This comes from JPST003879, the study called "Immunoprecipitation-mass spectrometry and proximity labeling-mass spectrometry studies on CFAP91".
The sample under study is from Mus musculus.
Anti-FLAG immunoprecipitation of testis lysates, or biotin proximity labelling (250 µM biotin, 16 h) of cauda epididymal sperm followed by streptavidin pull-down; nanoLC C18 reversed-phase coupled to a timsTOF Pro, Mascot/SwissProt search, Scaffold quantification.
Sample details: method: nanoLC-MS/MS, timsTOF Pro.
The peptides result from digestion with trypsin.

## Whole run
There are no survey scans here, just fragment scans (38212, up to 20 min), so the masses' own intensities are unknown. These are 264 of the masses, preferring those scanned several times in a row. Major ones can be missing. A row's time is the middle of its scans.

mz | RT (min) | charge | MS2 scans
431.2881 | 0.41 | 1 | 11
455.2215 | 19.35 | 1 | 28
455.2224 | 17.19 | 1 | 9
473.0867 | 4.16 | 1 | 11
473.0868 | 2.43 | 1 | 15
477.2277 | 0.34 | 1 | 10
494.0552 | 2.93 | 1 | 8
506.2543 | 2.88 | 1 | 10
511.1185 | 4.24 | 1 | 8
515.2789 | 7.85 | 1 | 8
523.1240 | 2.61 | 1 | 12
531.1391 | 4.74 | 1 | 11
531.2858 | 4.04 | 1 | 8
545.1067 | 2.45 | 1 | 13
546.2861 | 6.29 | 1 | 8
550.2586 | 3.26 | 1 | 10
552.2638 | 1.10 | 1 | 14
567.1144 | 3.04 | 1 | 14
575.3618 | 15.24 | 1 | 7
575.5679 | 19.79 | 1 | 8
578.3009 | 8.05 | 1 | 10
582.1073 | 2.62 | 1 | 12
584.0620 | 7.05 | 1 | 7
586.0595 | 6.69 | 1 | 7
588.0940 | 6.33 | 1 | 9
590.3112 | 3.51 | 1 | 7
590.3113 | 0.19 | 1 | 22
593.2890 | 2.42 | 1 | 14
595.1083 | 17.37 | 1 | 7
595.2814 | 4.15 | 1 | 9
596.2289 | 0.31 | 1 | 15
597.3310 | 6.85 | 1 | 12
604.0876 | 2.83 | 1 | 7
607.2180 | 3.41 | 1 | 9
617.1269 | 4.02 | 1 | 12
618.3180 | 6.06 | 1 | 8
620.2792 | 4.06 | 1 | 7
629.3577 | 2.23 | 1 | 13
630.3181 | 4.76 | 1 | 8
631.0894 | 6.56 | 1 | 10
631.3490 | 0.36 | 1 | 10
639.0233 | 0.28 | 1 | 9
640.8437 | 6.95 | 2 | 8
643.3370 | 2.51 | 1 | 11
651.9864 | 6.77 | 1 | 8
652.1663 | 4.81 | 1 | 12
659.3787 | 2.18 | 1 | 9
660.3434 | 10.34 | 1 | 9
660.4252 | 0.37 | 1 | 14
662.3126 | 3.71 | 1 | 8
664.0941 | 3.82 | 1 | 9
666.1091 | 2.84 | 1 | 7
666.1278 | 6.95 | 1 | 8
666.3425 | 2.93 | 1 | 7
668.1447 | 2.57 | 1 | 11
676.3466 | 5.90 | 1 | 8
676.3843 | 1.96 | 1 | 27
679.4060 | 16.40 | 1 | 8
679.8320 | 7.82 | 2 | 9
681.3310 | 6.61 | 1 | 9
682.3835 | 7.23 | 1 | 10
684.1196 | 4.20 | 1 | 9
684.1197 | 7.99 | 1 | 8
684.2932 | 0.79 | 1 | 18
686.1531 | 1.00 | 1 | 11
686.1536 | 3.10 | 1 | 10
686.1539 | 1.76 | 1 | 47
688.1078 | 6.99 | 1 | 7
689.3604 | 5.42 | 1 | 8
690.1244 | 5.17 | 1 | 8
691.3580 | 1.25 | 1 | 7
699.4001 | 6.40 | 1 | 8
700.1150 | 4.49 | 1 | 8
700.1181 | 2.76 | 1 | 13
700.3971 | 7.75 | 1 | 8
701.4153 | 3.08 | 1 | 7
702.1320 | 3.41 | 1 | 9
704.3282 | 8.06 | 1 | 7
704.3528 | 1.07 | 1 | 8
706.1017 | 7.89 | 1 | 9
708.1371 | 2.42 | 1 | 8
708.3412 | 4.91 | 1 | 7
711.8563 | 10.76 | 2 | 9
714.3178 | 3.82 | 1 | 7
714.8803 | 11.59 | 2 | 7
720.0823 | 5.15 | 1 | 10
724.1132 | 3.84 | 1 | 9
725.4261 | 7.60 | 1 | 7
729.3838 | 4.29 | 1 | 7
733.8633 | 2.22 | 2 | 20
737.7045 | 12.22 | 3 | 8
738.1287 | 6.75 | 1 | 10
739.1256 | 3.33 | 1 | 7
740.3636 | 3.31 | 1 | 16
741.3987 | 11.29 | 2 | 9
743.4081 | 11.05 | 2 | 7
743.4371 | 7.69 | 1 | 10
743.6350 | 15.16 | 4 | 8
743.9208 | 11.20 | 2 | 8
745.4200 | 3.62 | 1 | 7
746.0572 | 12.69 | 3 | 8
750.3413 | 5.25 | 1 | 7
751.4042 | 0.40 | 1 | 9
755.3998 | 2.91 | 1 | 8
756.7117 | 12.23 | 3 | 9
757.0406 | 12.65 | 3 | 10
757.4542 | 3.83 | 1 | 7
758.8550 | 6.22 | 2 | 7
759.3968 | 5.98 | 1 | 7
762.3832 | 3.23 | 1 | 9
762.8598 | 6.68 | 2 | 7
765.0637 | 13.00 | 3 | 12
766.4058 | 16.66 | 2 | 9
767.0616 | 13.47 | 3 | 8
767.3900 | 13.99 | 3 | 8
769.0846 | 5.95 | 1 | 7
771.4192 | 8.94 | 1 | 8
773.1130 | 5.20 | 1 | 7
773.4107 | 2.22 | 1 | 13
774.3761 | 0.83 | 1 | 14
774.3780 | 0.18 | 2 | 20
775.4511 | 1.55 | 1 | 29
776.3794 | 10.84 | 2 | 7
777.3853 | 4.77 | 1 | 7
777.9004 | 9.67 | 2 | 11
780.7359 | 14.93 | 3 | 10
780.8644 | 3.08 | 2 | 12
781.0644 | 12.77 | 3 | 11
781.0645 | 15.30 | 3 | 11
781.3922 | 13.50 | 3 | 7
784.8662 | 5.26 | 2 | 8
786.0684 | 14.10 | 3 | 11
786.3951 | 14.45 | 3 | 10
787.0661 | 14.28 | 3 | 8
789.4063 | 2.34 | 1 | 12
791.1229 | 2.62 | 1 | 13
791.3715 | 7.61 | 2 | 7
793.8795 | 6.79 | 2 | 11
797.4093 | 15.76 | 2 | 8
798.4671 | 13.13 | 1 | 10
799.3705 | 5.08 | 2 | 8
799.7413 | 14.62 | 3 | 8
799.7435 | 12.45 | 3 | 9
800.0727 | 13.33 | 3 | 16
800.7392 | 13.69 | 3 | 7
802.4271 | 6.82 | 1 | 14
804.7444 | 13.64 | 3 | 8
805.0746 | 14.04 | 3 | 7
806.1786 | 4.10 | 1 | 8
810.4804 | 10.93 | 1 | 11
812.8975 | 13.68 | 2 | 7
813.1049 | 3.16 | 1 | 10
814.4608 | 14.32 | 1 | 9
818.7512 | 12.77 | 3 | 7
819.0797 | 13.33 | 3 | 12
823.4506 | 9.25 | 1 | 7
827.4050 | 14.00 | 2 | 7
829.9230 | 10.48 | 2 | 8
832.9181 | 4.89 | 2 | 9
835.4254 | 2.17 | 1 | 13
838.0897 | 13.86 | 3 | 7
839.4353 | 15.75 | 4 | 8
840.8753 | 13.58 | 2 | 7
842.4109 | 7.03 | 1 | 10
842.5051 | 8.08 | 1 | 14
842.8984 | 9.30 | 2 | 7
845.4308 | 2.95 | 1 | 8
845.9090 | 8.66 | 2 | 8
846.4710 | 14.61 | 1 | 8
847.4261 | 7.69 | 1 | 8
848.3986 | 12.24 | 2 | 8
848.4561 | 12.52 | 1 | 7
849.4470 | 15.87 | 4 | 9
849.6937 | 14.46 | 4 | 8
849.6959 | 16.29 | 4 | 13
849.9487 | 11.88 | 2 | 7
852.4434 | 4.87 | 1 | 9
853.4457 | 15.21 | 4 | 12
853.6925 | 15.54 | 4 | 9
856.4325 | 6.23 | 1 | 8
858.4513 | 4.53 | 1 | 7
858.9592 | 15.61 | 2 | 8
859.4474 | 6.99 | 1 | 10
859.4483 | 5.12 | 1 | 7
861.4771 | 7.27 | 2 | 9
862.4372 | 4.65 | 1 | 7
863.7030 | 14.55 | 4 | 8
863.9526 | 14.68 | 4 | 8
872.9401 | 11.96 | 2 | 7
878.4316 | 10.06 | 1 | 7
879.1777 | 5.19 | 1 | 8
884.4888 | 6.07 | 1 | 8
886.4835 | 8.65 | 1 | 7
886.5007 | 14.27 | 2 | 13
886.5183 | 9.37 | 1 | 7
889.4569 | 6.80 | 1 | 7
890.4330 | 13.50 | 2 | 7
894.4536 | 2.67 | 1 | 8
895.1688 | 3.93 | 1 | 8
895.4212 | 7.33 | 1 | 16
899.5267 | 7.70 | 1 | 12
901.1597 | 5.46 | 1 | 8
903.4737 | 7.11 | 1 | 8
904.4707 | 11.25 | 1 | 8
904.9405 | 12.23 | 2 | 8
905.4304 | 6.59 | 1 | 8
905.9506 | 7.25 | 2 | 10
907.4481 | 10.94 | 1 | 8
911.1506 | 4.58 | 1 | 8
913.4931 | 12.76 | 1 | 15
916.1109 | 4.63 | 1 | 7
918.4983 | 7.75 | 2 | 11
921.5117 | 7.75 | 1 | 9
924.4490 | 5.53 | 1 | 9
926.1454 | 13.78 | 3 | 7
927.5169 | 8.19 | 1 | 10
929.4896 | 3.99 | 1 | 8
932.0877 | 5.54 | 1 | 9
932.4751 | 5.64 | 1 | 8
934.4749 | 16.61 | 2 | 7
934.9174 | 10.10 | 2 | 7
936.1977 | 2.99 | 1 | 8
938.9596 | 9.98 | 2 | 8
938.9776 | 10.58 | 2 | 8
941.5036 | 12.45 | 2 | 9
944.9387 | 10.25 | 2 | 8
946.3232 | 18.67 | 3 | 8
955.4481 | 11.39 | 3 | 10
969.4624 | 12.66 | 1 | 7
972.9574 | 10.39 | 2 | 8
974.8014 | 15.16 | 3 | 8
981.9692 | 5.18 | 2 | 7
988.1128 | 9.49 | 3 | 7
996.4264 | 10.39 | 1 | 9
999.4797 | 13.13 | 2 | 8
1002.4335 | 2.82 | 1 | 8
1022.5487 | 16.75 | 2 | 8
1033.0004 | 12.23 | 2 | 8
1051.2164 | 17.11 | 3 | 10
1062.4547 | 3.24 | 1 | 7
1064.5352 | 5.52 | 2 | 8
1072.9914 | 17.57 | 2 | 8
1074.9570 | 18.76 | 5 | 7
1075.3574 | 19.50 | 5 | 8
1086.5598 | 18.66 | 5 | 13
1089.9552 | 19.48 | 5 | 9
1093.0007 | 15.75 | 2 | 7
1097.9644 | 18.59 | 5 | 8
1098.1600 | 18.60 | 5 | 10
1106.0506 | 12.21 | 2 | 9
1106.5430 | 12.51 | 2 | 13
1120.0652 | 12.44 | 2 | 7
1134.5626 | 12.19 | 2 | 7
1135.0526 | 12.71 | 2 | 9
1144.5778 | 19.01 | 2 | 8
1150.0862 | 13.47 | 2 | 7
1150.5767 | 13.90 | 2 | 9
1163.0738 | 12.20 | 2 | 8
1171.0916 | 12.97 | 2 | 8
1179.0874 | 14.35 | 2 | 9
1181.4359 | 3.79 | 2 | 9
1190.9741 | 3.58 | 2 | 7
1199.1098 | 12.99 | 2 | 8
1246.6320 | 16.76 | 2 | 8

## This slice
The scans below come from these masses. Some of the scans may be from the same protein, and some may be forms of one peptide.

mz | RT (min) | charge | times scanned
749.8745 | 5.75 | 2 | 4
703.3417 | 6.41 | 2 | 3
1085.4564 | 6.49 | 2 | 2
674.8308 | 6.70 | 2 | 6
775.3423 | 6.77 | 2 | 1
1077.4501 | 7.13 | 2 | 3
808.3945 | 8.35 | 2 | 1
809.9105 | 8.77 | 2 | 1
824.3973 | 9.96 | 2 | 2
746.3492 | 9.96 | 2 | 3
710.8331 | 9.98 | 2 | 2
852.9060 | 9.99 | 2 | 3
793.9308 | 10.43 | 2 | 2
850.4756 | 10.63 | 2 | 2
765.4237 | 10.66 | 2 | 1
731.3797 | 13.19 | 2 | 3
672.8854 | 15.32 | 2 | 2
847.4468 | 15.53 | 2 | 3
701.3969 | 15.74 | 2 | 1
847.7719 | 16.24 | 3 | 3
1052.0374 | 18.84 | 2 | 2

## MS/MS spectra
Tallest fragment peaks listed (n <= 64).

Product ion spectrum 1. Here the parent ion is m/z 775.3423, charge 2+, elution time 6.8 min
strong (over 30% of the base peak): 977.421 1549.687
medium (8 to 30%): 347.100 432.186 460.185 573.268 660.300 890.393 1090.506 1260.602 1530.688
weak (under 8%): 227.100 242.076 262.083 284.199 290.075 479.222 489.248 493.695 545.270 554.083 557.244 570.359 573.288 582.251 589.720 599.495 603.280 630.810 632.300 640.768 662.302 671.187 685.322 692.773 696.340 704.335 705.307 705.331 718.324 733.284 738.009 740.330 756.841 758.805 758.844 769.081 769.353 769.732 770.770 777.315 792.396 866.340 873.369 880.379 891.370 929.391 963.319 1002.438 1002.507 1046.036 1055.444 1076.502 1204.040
Leading candidate: C[+57.0215]EGIISDATDQQGR
Posterior probability: 0.99
Peaks accounted for: 603.280 -> y5, 704.335 -> y6, 890.393 -> y8, 977.421 -> y9, 1090.506 -> y10, 1260.602 -> y12, 630.810 -> y12^2, 290.075 -> b2, 347.100 -> b3, 460.185 -> b4, 573.268 -> b5, 660.300 -> b6, 873.369 -> y8-17, 929.391 -> b9-18, 262.083 -> a2, 432.186 -> a4, 545.270 -> a5, 632.300 -> a6, 1549.687 -> parent

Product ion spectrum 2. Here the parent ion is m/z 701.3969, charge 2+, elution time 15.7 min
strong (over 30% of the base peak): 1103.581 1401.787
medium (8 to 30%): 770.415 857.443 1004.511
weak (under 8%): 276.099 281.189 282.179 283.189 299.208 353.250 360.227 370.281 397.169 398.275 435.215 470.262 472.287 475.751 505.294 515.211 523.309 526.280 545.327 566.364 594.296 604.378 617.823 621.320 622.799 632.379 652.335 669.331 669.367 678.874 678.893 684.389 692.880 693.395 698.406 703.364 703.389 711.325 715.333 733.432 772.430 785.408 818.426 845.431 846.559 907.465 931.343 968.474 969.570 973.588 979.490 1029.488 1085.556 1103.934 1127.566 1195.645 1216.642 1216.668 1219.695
Leading candidate: [+57.0215]-KLVFSTFSLFR
Posterior probability: 0.85
Other contenders: K[+57.0215]LVFSTFSLFR (confidence 0.05)
The doubt is over which residue is modified.
Peaks accounted for, assuming the first: 669.367 -> y5, 770.415 -> y6, 857.443 -> y7, 1004.511 -> y8, 1103.581 -> y9, 1216.668 -> y10, 299.208 -> b2, 398.275 -> b3, 632.379 -> b5, 733.432 -> b6, 652.335 -> y5-17, 282.179 -> b2-17, 475.751 -> b8-17^2, 370.281 -> a3, 604.378 -> a5, 692.880 -> parent-17^2, 1401.787 -> parent, 360.227 -> LVF internal

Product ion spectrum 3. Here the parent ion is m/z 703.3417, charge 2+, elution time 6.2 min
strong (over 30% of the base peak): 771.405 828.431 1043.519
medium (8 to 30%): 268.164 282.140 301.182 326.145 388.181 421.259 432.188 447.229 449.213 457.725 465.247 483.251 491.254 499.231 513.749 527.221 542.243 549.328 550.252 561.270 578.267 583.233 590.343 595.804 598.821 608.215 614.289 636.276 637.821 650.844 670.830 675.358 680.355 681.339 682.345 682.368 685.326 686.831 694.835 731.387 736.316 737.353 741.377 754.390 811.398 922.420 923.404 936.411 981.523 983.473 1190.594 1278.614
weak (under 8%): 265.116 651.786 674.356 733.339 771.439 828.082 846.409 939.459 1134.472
Leading candidate: [+57.0215]-ASFSQGPINSANR
Posterior probability: 0.70
Peaks accounted for: 447.229 -> y4, 561.270 -> y5, 674.356 -> y6, 771.405 -> y7, 828.431 -> y8, 1043.519 -> y10, 1190.594 -> y11, 595.804 -> y11^2, 578.267 -> b5, 754.390 -> y7-17, 811.398 -> y8-17, 939.459 -> y9-17, 513.749 -> y10-17^2, 432.188 -> b4-18, 694.835 -> parent-17^2, 268.164 -> GPI internal, 483.251 -> PINSA internal

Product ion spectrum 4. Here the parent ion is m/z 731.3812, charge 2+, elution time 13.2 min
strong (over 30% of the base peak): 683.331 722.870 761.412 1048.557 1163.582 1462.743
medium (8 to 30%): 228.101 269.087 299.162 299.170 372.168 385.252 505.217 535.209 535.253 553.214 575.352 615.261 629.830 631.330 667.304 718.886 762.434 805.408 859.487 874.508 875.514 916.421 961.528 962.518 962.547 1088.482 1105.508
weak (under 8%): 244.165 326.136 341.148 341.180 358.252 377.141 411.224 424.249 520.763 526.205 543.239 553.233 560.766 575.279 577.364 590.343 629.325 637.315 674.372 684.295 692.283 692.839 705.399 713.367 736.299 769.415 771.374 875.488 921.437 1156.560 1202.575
Leading candidate: ANIDSSIGEFAIPK
Posterior probability: 0.99
Peaks accounted for: 244.165 -> y2, 575.352 -> y5, 761.412 -> y7, 874.508 -> y8, 961.528 -> y9, 1048.557 -> y10, 1163.582 -> y11, 299.170 -> b3, 1105.508 -> b11, 629.830 -> y12-18^2, 683.331 -> b7-18, 1088.482 -> b11-17, 722.870 -> parent-17^2

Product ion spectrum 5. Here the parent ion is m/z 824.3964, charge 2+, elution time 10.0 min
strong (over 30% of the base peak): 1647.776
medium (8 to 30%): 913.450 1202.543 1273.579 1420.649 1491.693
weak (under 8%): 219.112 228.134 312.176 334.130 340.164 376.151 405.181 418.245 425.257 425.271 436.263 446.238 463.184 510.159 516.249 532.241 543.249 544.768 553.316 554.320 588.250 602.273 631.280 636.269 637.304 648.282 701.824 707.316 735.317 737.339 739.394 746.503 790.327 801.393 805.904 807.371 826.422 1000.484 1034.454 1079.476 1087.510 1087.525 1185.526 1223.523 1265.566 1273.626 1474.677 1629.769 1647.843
Leading candidate: GVAFADSSSSWQLHR
Posterior probability: 0.99
Peaks accounted for: 312.176 -> y2, 425.257 -> y3, 553.316 -> y4, 739.394 -> y5, 826.422 -> y6, 913.450 -> y7, 1000.484 -> y8, 1087.525 -> y9, 1202.543 -> y10, 1273.579 -> y11, 637.304 -> y11^2, 1420.649 -> y12, 1491.693 -> y13, 228.134 -> b3, 446.238 -> b5, 648.282 -> b7, 735.317 -> b8, 1223.523 -> b12, 737.339 -> b14^2, 1185.526 -> y10-17, 701.824 -> y12-18^2, 1474.677 -> y13-17, 543.249 -> b6-18, 418.245 -> a5, 1647.776 -> parent, 219.112 -> AF internal

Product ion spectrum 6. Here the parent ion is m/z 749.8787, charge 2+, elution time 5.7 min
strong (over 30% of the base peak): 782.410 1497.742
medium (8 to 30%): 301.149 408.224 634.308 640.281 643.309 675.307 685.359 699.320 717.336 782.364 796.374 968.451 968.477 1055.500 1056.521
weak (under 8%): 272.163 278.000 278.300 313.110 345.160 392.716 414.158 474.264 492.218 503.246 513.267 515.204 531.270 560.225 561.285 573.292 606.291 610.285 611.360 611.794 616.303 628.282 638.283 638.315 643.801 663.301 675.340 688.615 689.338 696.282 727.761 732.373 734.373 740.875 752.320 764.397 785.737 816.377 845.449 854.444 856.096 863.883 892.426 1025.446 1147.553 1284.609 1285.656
Leading candidate: TLGTASDAPPGGPTTR
Posterior probability: 0.99
Peaks accounted for: 474.264 -> y4, 685.359 -> y7, 782.410 -> y8, 968.477 -> y10, 1055.500 -> y11, 1284.609 -> y14, 531.270 -> b6, 717.336 -> b8, 764.397 -> y8-18, 513.267 -> b6-18, 699.320 -> b8-18, 796.374 -> b9-18, 689.338 -> a8, 740.875 -> parent-18^2

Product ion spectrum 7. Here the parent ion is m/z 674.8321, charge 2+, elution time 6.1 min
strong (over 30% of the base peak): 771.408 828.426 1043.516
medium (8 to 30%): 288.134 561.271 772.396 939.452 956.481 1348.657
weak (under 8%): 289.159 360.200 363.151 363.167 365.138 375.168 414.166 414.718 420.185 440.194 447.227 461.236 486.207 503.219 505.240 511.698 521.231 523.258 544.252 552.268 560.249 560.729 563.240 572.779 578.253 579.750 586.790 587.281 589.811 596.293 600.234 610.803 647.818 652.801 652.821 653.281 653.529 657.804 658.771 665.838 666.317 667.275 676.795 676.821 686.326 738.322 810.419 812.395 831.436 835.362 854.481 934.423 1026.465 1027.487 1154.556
Leading candidate: ASFSQGPINSANR
Posterior probability: 0.99
Peaks accounted for: 289.159 -> y2, 360.200 -> y3, 447.227 -> y4, 561.271 -> y5, 771.408 -> y7, 828.426 -> y8, 414.718 -> y8^2, 956.481 -> y9, 1043.516 -> y10, 521.231 -> b5, 578.253 -> b6, 810.419 -> y8-18, 939.452 -> y9-17, 586.790 -> y11-18^2, 587.281 -> y11-17^2, 288.134 -> b3-18, 503.219 -> b5-18, 666.317 -> parent-17^2, 1348.657 -> parent, 363.167 -> FSQ internal, 420.185 -> FSQG internal

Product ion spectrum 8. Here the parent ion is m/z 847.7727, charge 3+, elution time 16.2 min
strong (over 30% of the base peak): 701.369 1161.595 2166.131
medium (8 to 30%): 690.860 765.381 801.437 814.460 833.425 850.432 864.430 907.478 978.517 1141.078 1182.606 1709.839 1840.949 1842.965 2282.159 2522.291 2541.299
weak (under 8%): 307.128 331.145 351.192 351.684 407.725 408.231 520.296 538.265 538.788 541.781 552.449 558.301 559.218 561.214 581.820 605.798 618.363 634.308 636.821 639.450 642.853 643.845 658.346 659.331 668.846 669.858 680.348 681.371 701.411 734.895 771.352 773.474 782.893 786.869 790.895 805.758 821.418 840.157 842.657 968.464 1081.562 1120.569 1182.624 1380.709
Leading candidate: FLDPTGSHLITPTPSYLPFGAGPR
Posterior probability: 0.90
Peaks accounted for: 701.369 -> y7, 351.192 -> y7^2, 814.460 -> y8, 407.725 -> y8^2, 1161.595 -> y11, 680.348 -> y13^2, 2166.131 -> y21, 1141.078 -> y22^2, 968.464 -> b9, 1081.562 -> b10, 1182.624 -> b11, 1380.709 -> b13, 690.860 -> b13^2, 782.893 -> b15^2, 864.430 -> b16^2, 1840.949 -> b17, 1709.839 -> b16-18, 2541.299 -> parent

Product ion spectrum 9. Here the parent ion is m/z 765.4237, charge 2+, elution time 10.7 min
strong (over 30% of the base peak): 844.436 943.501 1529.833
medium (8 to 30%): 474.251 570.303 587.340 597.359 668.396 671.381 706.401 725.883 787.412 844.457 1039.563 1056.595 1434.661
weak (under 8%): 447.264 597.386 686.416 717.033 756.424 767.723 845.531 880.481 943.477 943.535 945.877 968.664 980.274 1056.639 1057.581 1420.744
Leading candidate: TTTAVIVGHYQLAR
Posterior probability: 0.90
Peaks accounted for: 787.412 -> y6, 844.436 -> y7, 943.501 -> y8, 1056.595 -> y9, 474.251 -> b5, 587.340 -> b6, 686.416 -> b7, 880.481 -> b9, 1039.563 -> y9-17, 668.396 -> b7-18, 756.424 -> parent-18^2, 1529.833 -> parent

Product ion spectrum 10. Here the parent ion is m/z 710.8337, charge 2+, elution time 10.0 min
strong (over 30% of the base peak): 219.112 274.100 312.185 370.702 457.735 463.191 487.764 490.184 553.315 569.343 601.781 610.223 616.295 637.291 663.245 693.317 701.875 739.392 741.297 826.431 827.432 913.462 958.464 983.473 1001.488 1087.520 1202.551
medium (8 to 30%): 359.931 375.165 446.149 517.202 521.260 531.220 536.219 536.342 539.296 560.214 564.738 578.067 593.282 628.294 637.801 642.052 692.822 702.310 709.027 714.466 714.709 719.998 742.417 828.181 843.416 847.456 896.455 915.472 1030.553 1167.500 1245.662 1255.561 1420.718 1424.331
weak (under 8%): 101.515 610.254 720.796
Against scan 5, the neutral mass is about 227.13 Da lighter. Shared peaks include scan 5's y4, y5, y6, y7, y9, y10 and y11^2. Moved by the same mass: that scan's b5 to 219.112 (b2 here).
Leading candidate: FADSSSSWQLHR
Posterior probability: 0.99
Peaks accounted for: 553.315 -> y4, 739.392 -> y5, 826.431 -> y6, 913.462 -> y7, 1087.520 -> y9, 1202.551 -> y10, 601.781 -> y10^2, 637.291 -> y11^2, 219.112 -> b2, 983.473 -> y8-17, 1255.561 -> y11-18, 628.294 -> y11-18^2, 490.184 -> b5-18, 702.310 -> parent-17^2, 274.100 -> ADS internal

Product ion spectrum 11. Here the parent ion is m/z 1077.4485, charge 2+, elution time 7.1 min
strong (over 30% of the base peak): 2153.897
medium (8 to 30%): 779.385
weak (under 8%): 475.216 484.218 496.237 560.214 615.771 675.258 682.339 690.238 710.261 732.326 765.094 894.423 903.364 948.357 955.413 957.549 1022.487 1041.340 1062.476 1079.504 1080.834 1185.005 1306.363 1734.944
Leading candidate: MNAENNNTGEGQDPSVFSDK
Posterior probability: 0.90
Peaks accounted for: 496.237 -> y4, 682.339 -> y6, 779.385 -> y7, 894.423 -> y8, 1022.487 -> y9, 1079.504 -> y10, 560.214 -> b5, 1062.476 -> y10-17, 732.326 -> y14-17^2, 2153.897 -> parent

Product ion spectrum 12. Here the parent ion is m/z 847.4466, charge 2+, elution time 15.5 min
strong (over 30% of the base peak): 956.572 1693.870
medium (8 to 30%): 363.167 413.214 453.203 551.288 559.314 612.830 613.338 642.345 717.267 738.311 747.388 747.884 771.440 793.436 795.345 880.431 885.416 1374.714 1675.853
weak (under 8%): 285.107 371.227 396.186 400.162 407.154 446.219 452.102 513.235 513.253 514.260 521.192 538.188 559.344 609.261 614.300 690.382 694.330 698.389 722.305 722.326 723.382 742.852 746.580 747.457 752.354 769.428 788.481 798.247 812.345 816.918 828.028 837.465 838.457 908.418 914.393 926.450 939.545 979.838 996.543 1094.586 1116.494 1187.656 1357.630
Leading candidate: SIFC[+57.0215]TEPASNLLTLK
Posterior probability: 0.90
Peaks accounted for: 788.481 -> y7, 956.572 -> y9, 747.388 -> y13^2, 609.261 -> b5, 738.311 -> b6, 939.545 -> y9-17, 1693.870 -> parent, 747.884 -> y13^2 iso1

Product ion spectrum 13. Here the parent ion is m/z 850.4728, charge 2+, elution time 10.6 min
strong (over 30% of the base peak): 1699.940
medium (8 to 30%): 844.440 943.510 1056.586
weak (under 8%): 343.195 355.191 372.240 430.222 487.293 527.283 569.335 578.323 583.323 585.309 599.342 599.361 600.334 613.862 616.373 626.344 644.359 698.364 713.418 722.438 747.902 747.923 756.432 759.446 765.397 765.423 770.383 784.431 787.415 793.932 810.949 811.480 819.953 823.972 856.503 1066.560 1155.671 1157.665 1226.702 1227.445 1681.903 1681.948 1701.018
Relative to scan 9, this peptide measures about 170.10 Da heavier. Shared peaks include that scan's y6, y7, y8 and y9. Shifted by that mass: that scan's b5 to 644.359 (b7 here), b7 to 856.503 (b9 here).
Leading candidate: LGTTTAVIVGHYQLAR
Posterior probability: 0.99
Peaks accounted for: 487.293 -> y4, 787.415 -> y6, 844.440 -> y7, 943.510 -> y8, 1056.586 -> y9, 1155.671 -> y10, 1226.702 -> y11, 613.862 -> y11^2, 765.423 -> y14^2, 793.932 -> y15^2, 644.359 -> b7, 856.503 -> b9, 770.383 -> y6-17, 756.432 -> y14-18^2, 355.191 -> b4-18, 527.283 -> b6-18, 626.344 -> b7-18, 1699.940 -> parent

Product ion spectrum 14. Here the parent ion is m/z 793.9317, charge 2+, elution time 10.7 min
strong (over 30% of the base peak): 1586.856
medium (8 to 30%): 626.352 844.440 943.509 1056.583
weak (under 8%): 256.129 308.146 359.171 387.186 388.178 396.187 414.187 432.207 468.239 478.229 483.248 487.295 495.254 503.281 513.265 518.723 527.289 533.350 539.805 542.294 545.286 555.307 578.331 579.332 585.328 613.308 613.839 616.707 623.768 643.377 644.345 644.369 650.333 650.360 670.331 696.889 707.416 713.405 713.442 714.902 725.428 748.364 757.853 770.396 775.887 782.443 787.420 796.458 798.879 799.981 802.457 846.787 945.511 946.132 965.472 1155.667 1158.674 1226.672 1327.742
Compared with scan 9, the neutral mass is about 57.02 Da heavier. Shared peaks include scan 9's y6, y7, y8 and y9. Shifted by that mass: that scan's b6 to 644.369 (b7 here).
Leading candidate: GTTTAVIVGHYQLAR
Posterior probability: 0.99
Peaks accounted for: 487.295 -> y4, 650.360 -> y5, 787.420 -> y6, 844.440 -> y7, 943.509 -> y8, 1056.583 -> y9, 1155.667 -> y10, 578.331 -> y10^2, 1327.742 -> y12, 714.902 -> y13^2, 432.207 -> b5, 644.369 -> b7, 770.396 -> y6-17, 513.265 -> b6-18, 626.352 -> b7-18, 725.428 -> b8-18, 782.443 -> b9-18, 1586.856 -> parent

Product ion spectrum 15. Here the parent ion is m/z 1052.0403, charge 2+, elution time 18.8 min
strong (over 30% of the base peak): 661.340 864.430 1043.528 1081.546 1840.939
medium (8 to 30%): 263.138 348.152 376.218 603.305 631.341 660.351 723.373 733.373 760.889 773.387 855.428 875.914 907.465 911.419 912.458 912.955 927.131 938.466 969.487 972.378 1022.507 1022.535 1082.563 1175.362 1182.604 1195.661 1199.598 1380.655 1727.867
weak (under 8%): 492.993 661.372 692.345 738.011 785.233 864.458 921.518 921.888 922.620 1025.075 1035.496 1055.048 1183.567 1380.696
Against scan 8, this peptide measures about 438.23 Da lighter. The peaks in common include scan 8's b10, b11, b13, b16^2 and b17. Moved by the same mass: scan 8's y7 to 263.138 (y2 here), y11 to 723.373 (y6 here).
Leading candidate: FLDPTGSHLITPTPSYLPF
Posterior probability: 0.85
Peaks accounted for: 263.138 -> y2, 376.218 -> y3, 723.373 -> y6, 1022.507 -> y9, 864.458 -> y16^2, 1081.546 -> b10, 1182.604 -> b11, 1380.696 -> b13, 1727.867 -> b16, 864.430 -> b16^2, 1840.939 -> b17, 969.487 -> b18^2, 912.955 -> y17-18^2, 631.341 -> b12-18^2, 855.428 -> b16-18^2, 1043.528 -> parent-17^2, 348.152 -> PSY internal

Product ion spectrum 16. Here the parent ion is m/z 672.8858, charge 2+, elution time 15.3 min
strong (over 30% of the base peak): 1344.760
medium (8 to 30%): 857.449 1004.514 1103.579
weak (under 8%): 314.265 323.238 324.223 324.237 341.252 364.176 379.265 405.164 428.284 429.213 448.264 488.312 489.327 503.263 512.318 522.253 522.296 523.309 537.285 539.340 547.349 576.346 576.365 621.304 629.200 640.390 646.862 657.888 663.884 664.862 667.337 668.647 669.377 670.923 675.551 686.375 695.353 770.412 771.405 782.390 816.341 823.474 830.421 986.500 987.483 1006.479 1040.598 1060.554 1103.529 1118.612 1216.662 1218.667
Compared with scan 2, this peptide measures about 57.02 Da lighter. Shared peaks include scan 2's y5, y6, y7, y8, y9 and y10. Shifted by that mass: that scan's b3 to 341.252.
Leading candidate: KLVFSTFSLFR
Posterior probability: 0.99
Peaks accounted for: 522.296 -> y4, 669.377 -> y5, 770.412 -> y6, 857.449 -> y7, 1004.514 -> y8, 1103.579 -> y9, 1216.662 -> y10, 341.252 -> b3, 488.312 -> b4, 823.474 -> b7, 986.500 -> y8-18, 987.483 -> y8-17, 323.238 -> b3-18, 324.223 -> b3-17, 663.884 -> parent-18^2, 1344.760 -> parent

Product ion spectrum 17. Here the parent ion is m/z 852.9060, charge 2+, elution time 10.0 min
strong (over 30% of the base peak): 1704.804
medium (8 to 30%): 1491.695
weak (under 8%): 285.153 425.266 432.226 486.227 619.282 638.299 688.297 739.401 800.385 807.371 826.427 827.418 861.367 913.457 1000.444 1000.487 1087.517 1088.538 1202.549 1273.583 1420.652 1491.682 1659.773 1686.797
Relative to scan 5, this peptide measures about 57.02 Da heavier. Shared peaks include scan 5's y6, y7, y8, y9, y10, y11, y12 and y13. Moved by the same mass: scan 5's b3 to 285.153.
Leading candidate: [+57.0215]-GVAFADSSSSWQLHR
Posterior probability: 0.70
Peaks accounted for: 425.266 -> y3, 739.401 -> y5, 826.427 -> y6, 913.457 -> y7, 1000.487 -> y8, 1087.517 -> y9, 1202.549 -> y10, 1273.583 -> y11, 1420.652 -> y12, 1491.695 -> y13, 285.153 -> b3, 432.226 -> b4, 861.367 -> b9-18, 1704.804 -> parent

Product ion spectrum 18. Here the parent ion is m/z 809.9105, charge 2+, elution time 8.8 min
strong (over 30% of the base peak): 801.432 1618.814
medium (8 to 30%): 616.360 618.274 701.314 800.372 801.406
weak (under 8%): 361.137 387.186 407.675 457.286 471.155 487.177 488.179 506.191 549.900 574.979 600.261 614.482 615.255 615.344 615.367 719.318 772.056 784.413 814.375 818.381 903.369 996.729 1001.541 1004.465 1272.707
Leading candidate: [+57.0215]-SSDSALTVWGTGKPR
Posterior probability: 0.25
Other contenders: SSD[+57.0215]SALTVWGTGKPR (confidence 0.10)
The doubt is over which residue is modified.
Peaks accounted for, assuming the first: 457.286 -> y4, 615.367 -> y6, 801.432 -> y7, 1001.541 -> y9, 1272.707 -> y12, 618.274 -> b6, 719.318 -> b7, 818.381 -> b8, 1004.465 -> b9, 784.413 -> y7-17, 487.177 -> b5-18, 600.261 -> b6-18, 701.314 -> b7-18, 800.372 -> b8-18, 801.406 -> parent-17^2, 1618.814 -> parent, 361.137 -> SDSA internal, 387.186 -> DSAL internal

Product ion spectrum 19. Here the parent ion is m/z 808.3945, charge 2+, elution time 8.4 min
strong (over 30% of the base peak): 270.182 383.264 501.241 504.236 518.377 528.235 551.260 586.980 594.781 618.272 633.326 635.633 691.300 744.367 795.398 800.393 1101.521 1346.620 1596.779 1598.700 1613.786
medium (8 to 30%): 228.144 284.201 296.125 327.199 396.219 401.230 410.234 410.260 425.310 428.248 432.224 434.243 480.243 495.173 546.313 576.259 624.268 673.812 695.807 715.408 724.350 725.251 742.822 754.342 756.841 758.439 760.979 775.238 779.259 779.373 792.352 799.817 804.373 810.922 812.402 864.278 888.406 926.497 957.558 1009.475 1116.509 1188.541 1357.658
Leading candidate: none found

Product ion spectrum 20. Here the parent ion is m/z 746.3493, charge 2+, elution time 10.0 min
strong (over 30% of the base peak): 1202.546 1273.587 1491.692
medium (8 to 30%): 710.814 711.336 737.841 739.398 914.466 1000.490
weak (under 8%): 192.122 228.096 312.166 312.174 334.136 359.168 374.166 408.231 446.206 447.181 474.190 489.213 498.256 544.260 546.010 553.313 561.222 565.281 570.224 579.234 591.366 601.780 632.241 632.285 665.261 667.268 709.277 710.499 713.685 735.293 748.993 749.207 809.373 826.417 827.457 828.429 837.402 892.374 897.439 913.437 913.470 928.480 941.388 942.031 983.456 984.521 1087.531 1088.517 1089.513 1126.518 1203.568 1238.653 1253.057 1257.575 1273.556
Compared with scan 10, this peptide measures about 71.03 Da heavier. Shared peaks include scan 10's y4, y5, y6, y7, y9, y10 and y10^2.
Leading candidate: AFADSSSSWQLHR
Posterior probability: 0.99
Peaks accounted for: 312.174 -> y2, 553.313 -> y4, 739.398 -> y5, 826.417 -> y6, 913.470 -> y7, 1000.490 -> y8, 1087.531 -> y9, 544.260 -> y9^2, 1202.546 -> y10, 601.780 -> y10^2, 1273.587 -> y11, 579.234 -> b6, 408.231 -> y3-17, 983.456 -> y8-17, 474.190 -> b5-18, 561.222 -> b6-18, 735.293 -> b8-18, 737.841 -> parent-17^2, 1491.692 -> parent, 334.136 -> FAD internal, 565.281 -> WQLH internal

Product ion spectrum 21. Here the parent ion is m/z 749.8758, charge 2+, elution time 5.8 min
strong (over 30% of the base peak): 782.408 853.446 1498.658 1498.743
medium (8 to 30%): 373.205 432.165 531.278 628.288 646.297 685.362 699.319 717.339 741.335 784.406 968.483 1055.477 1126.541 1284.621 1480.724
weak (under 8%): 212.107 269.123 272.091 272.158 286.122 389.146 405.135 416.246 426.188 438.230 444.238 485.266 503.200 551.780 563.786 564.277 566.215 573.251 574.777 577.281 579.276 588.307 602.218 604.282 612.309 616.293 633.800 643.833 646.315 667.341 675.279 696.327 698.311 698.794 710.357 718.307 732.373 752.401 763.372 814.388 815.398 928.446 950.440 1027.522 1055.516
The same precursor as scan 6 and at about the same time. Recurring here: scan 6's b6, b8, y7, y8, y11 and y14.
Leading candidate: TLGTASDAPPGGPTTR
Posterior probability: 0.99
Peaks accounted for: 588.307 -> y6, 685.362 -> y7, 782.408 -> y8, 853.446 -> y9, 1055.516 -> y11, 1126.541 -> y12, 563.786 -> y12^2, 1284.621 -> y14, 272.158 -> b3, 373.205 -> b4, 444.238 -> b5, 531.278 -> b6, 646.297 -> b7, 717.339 -> b8, 814.388 -> b9, 968.483 -> b11, 667.341 -> y7-18, 633.800 -> y14-18^2, 628.288 -> b7-18, 699.319 -> b8-18, 950.440 -> b11-18, 416.246 -> a5, 1498.743 -> parent

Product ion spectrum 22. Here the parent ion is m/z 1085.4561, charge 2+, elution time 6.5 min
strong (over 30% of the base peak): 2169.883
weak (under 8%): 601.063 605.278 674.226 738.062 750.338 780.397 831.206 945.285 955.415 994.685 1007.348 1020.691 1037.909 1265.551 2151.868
Leading candidate: M[+15.9949]NAENNNTGEGQDPSVFSDK
Posterior probability: 0.60
Peaks accounted for: 1265.551 -> y12

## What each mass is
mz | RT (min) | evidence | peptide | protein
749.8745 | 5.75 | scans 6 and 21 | TLGTASDAPPGGPTTR | Ankrd48
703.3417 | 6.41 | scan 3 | [+57.0215]-ASFSQGPINSANR (uncertain) | Lypla1, if the peptide is right
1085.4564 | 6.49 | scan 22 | M[+15.9949]NAENNNTGEGQDPSVFSDK (uncertain) | Cyp17a1, if the peptide is right
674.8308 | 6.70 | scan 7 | ASFSQGPINSANR | Lypla1
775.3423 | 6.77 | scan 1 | C[+57.0215]EGIISDATDQQGR | Ankrd48
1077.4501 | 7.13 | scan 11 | MNAENNNTGEGQDPSVFSDK | Cyp17a1
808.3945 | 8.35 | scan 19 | unknown | -
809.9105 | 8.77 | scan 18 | [+57.0215]-SSDSALTVWGTGKPR (only a guess) | Gfus, if the peptide is right
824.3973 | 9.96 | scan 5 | GVAFADSSSSWQLHR | Cyp17a1
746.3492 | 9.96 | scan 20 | AFADSSSSWQLHR | Cyp17a1
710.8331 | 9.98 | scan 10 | FADSSSSWQLHR | Cyp17a1
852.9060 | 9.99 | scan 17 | [+57.0215]-GVAFADSSSSWQLHR (uncertain) | Cyp17a1, if the peptide is right
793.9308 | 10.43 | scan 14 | GTTTAVIVGHYQLAR | Cyp17a1
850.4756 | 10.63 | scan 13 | LGTTTAVIVGHYQLAR | Cyp17a1
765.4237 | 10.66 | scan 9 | TTTAVIVGHYQLAR | Cyp17a1
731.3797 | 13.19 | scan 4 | ANIDSSIGEFAIPK | Cyp17a1
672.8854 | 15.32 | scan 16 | KLVFSTFSLFR | Cyp17a1
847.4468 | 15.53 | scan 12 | SIFC[+57.0215]TEPASNLLTLK | Adad1
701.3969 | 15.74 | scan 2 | [+57.0215]-KLVFSTFSLFR (site uncertain) | Cyp17a1
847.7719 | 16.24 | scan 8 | FLDPTGSHLITPTPSYLPFGAGPR | Cyp17a1
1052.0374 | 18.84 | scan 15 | FLDPTGSHLITPTPSYLPF | Cyp17a1

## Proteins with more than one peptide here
- Scans 1, 6 and 21: 2 peptides of Ankyrin repeat domain 48 (Ankrd48, D3Z4K0). These scans cover residues 817-832 and 876-889 of its 1415 residues.
- Scans 2, 4, 5, 8, 9, 10, 11, 13, 14, 15, 16 and 20: 11 peptides of Steroid 17-alpha-hydroxylase/17,20 lyase (Cyp17a1, P27786). These scans cover residues 68-83, 111-136, 270-289, 374-387 and 416-439 of its 507 residues. Scans 17 and 22 may belong here too.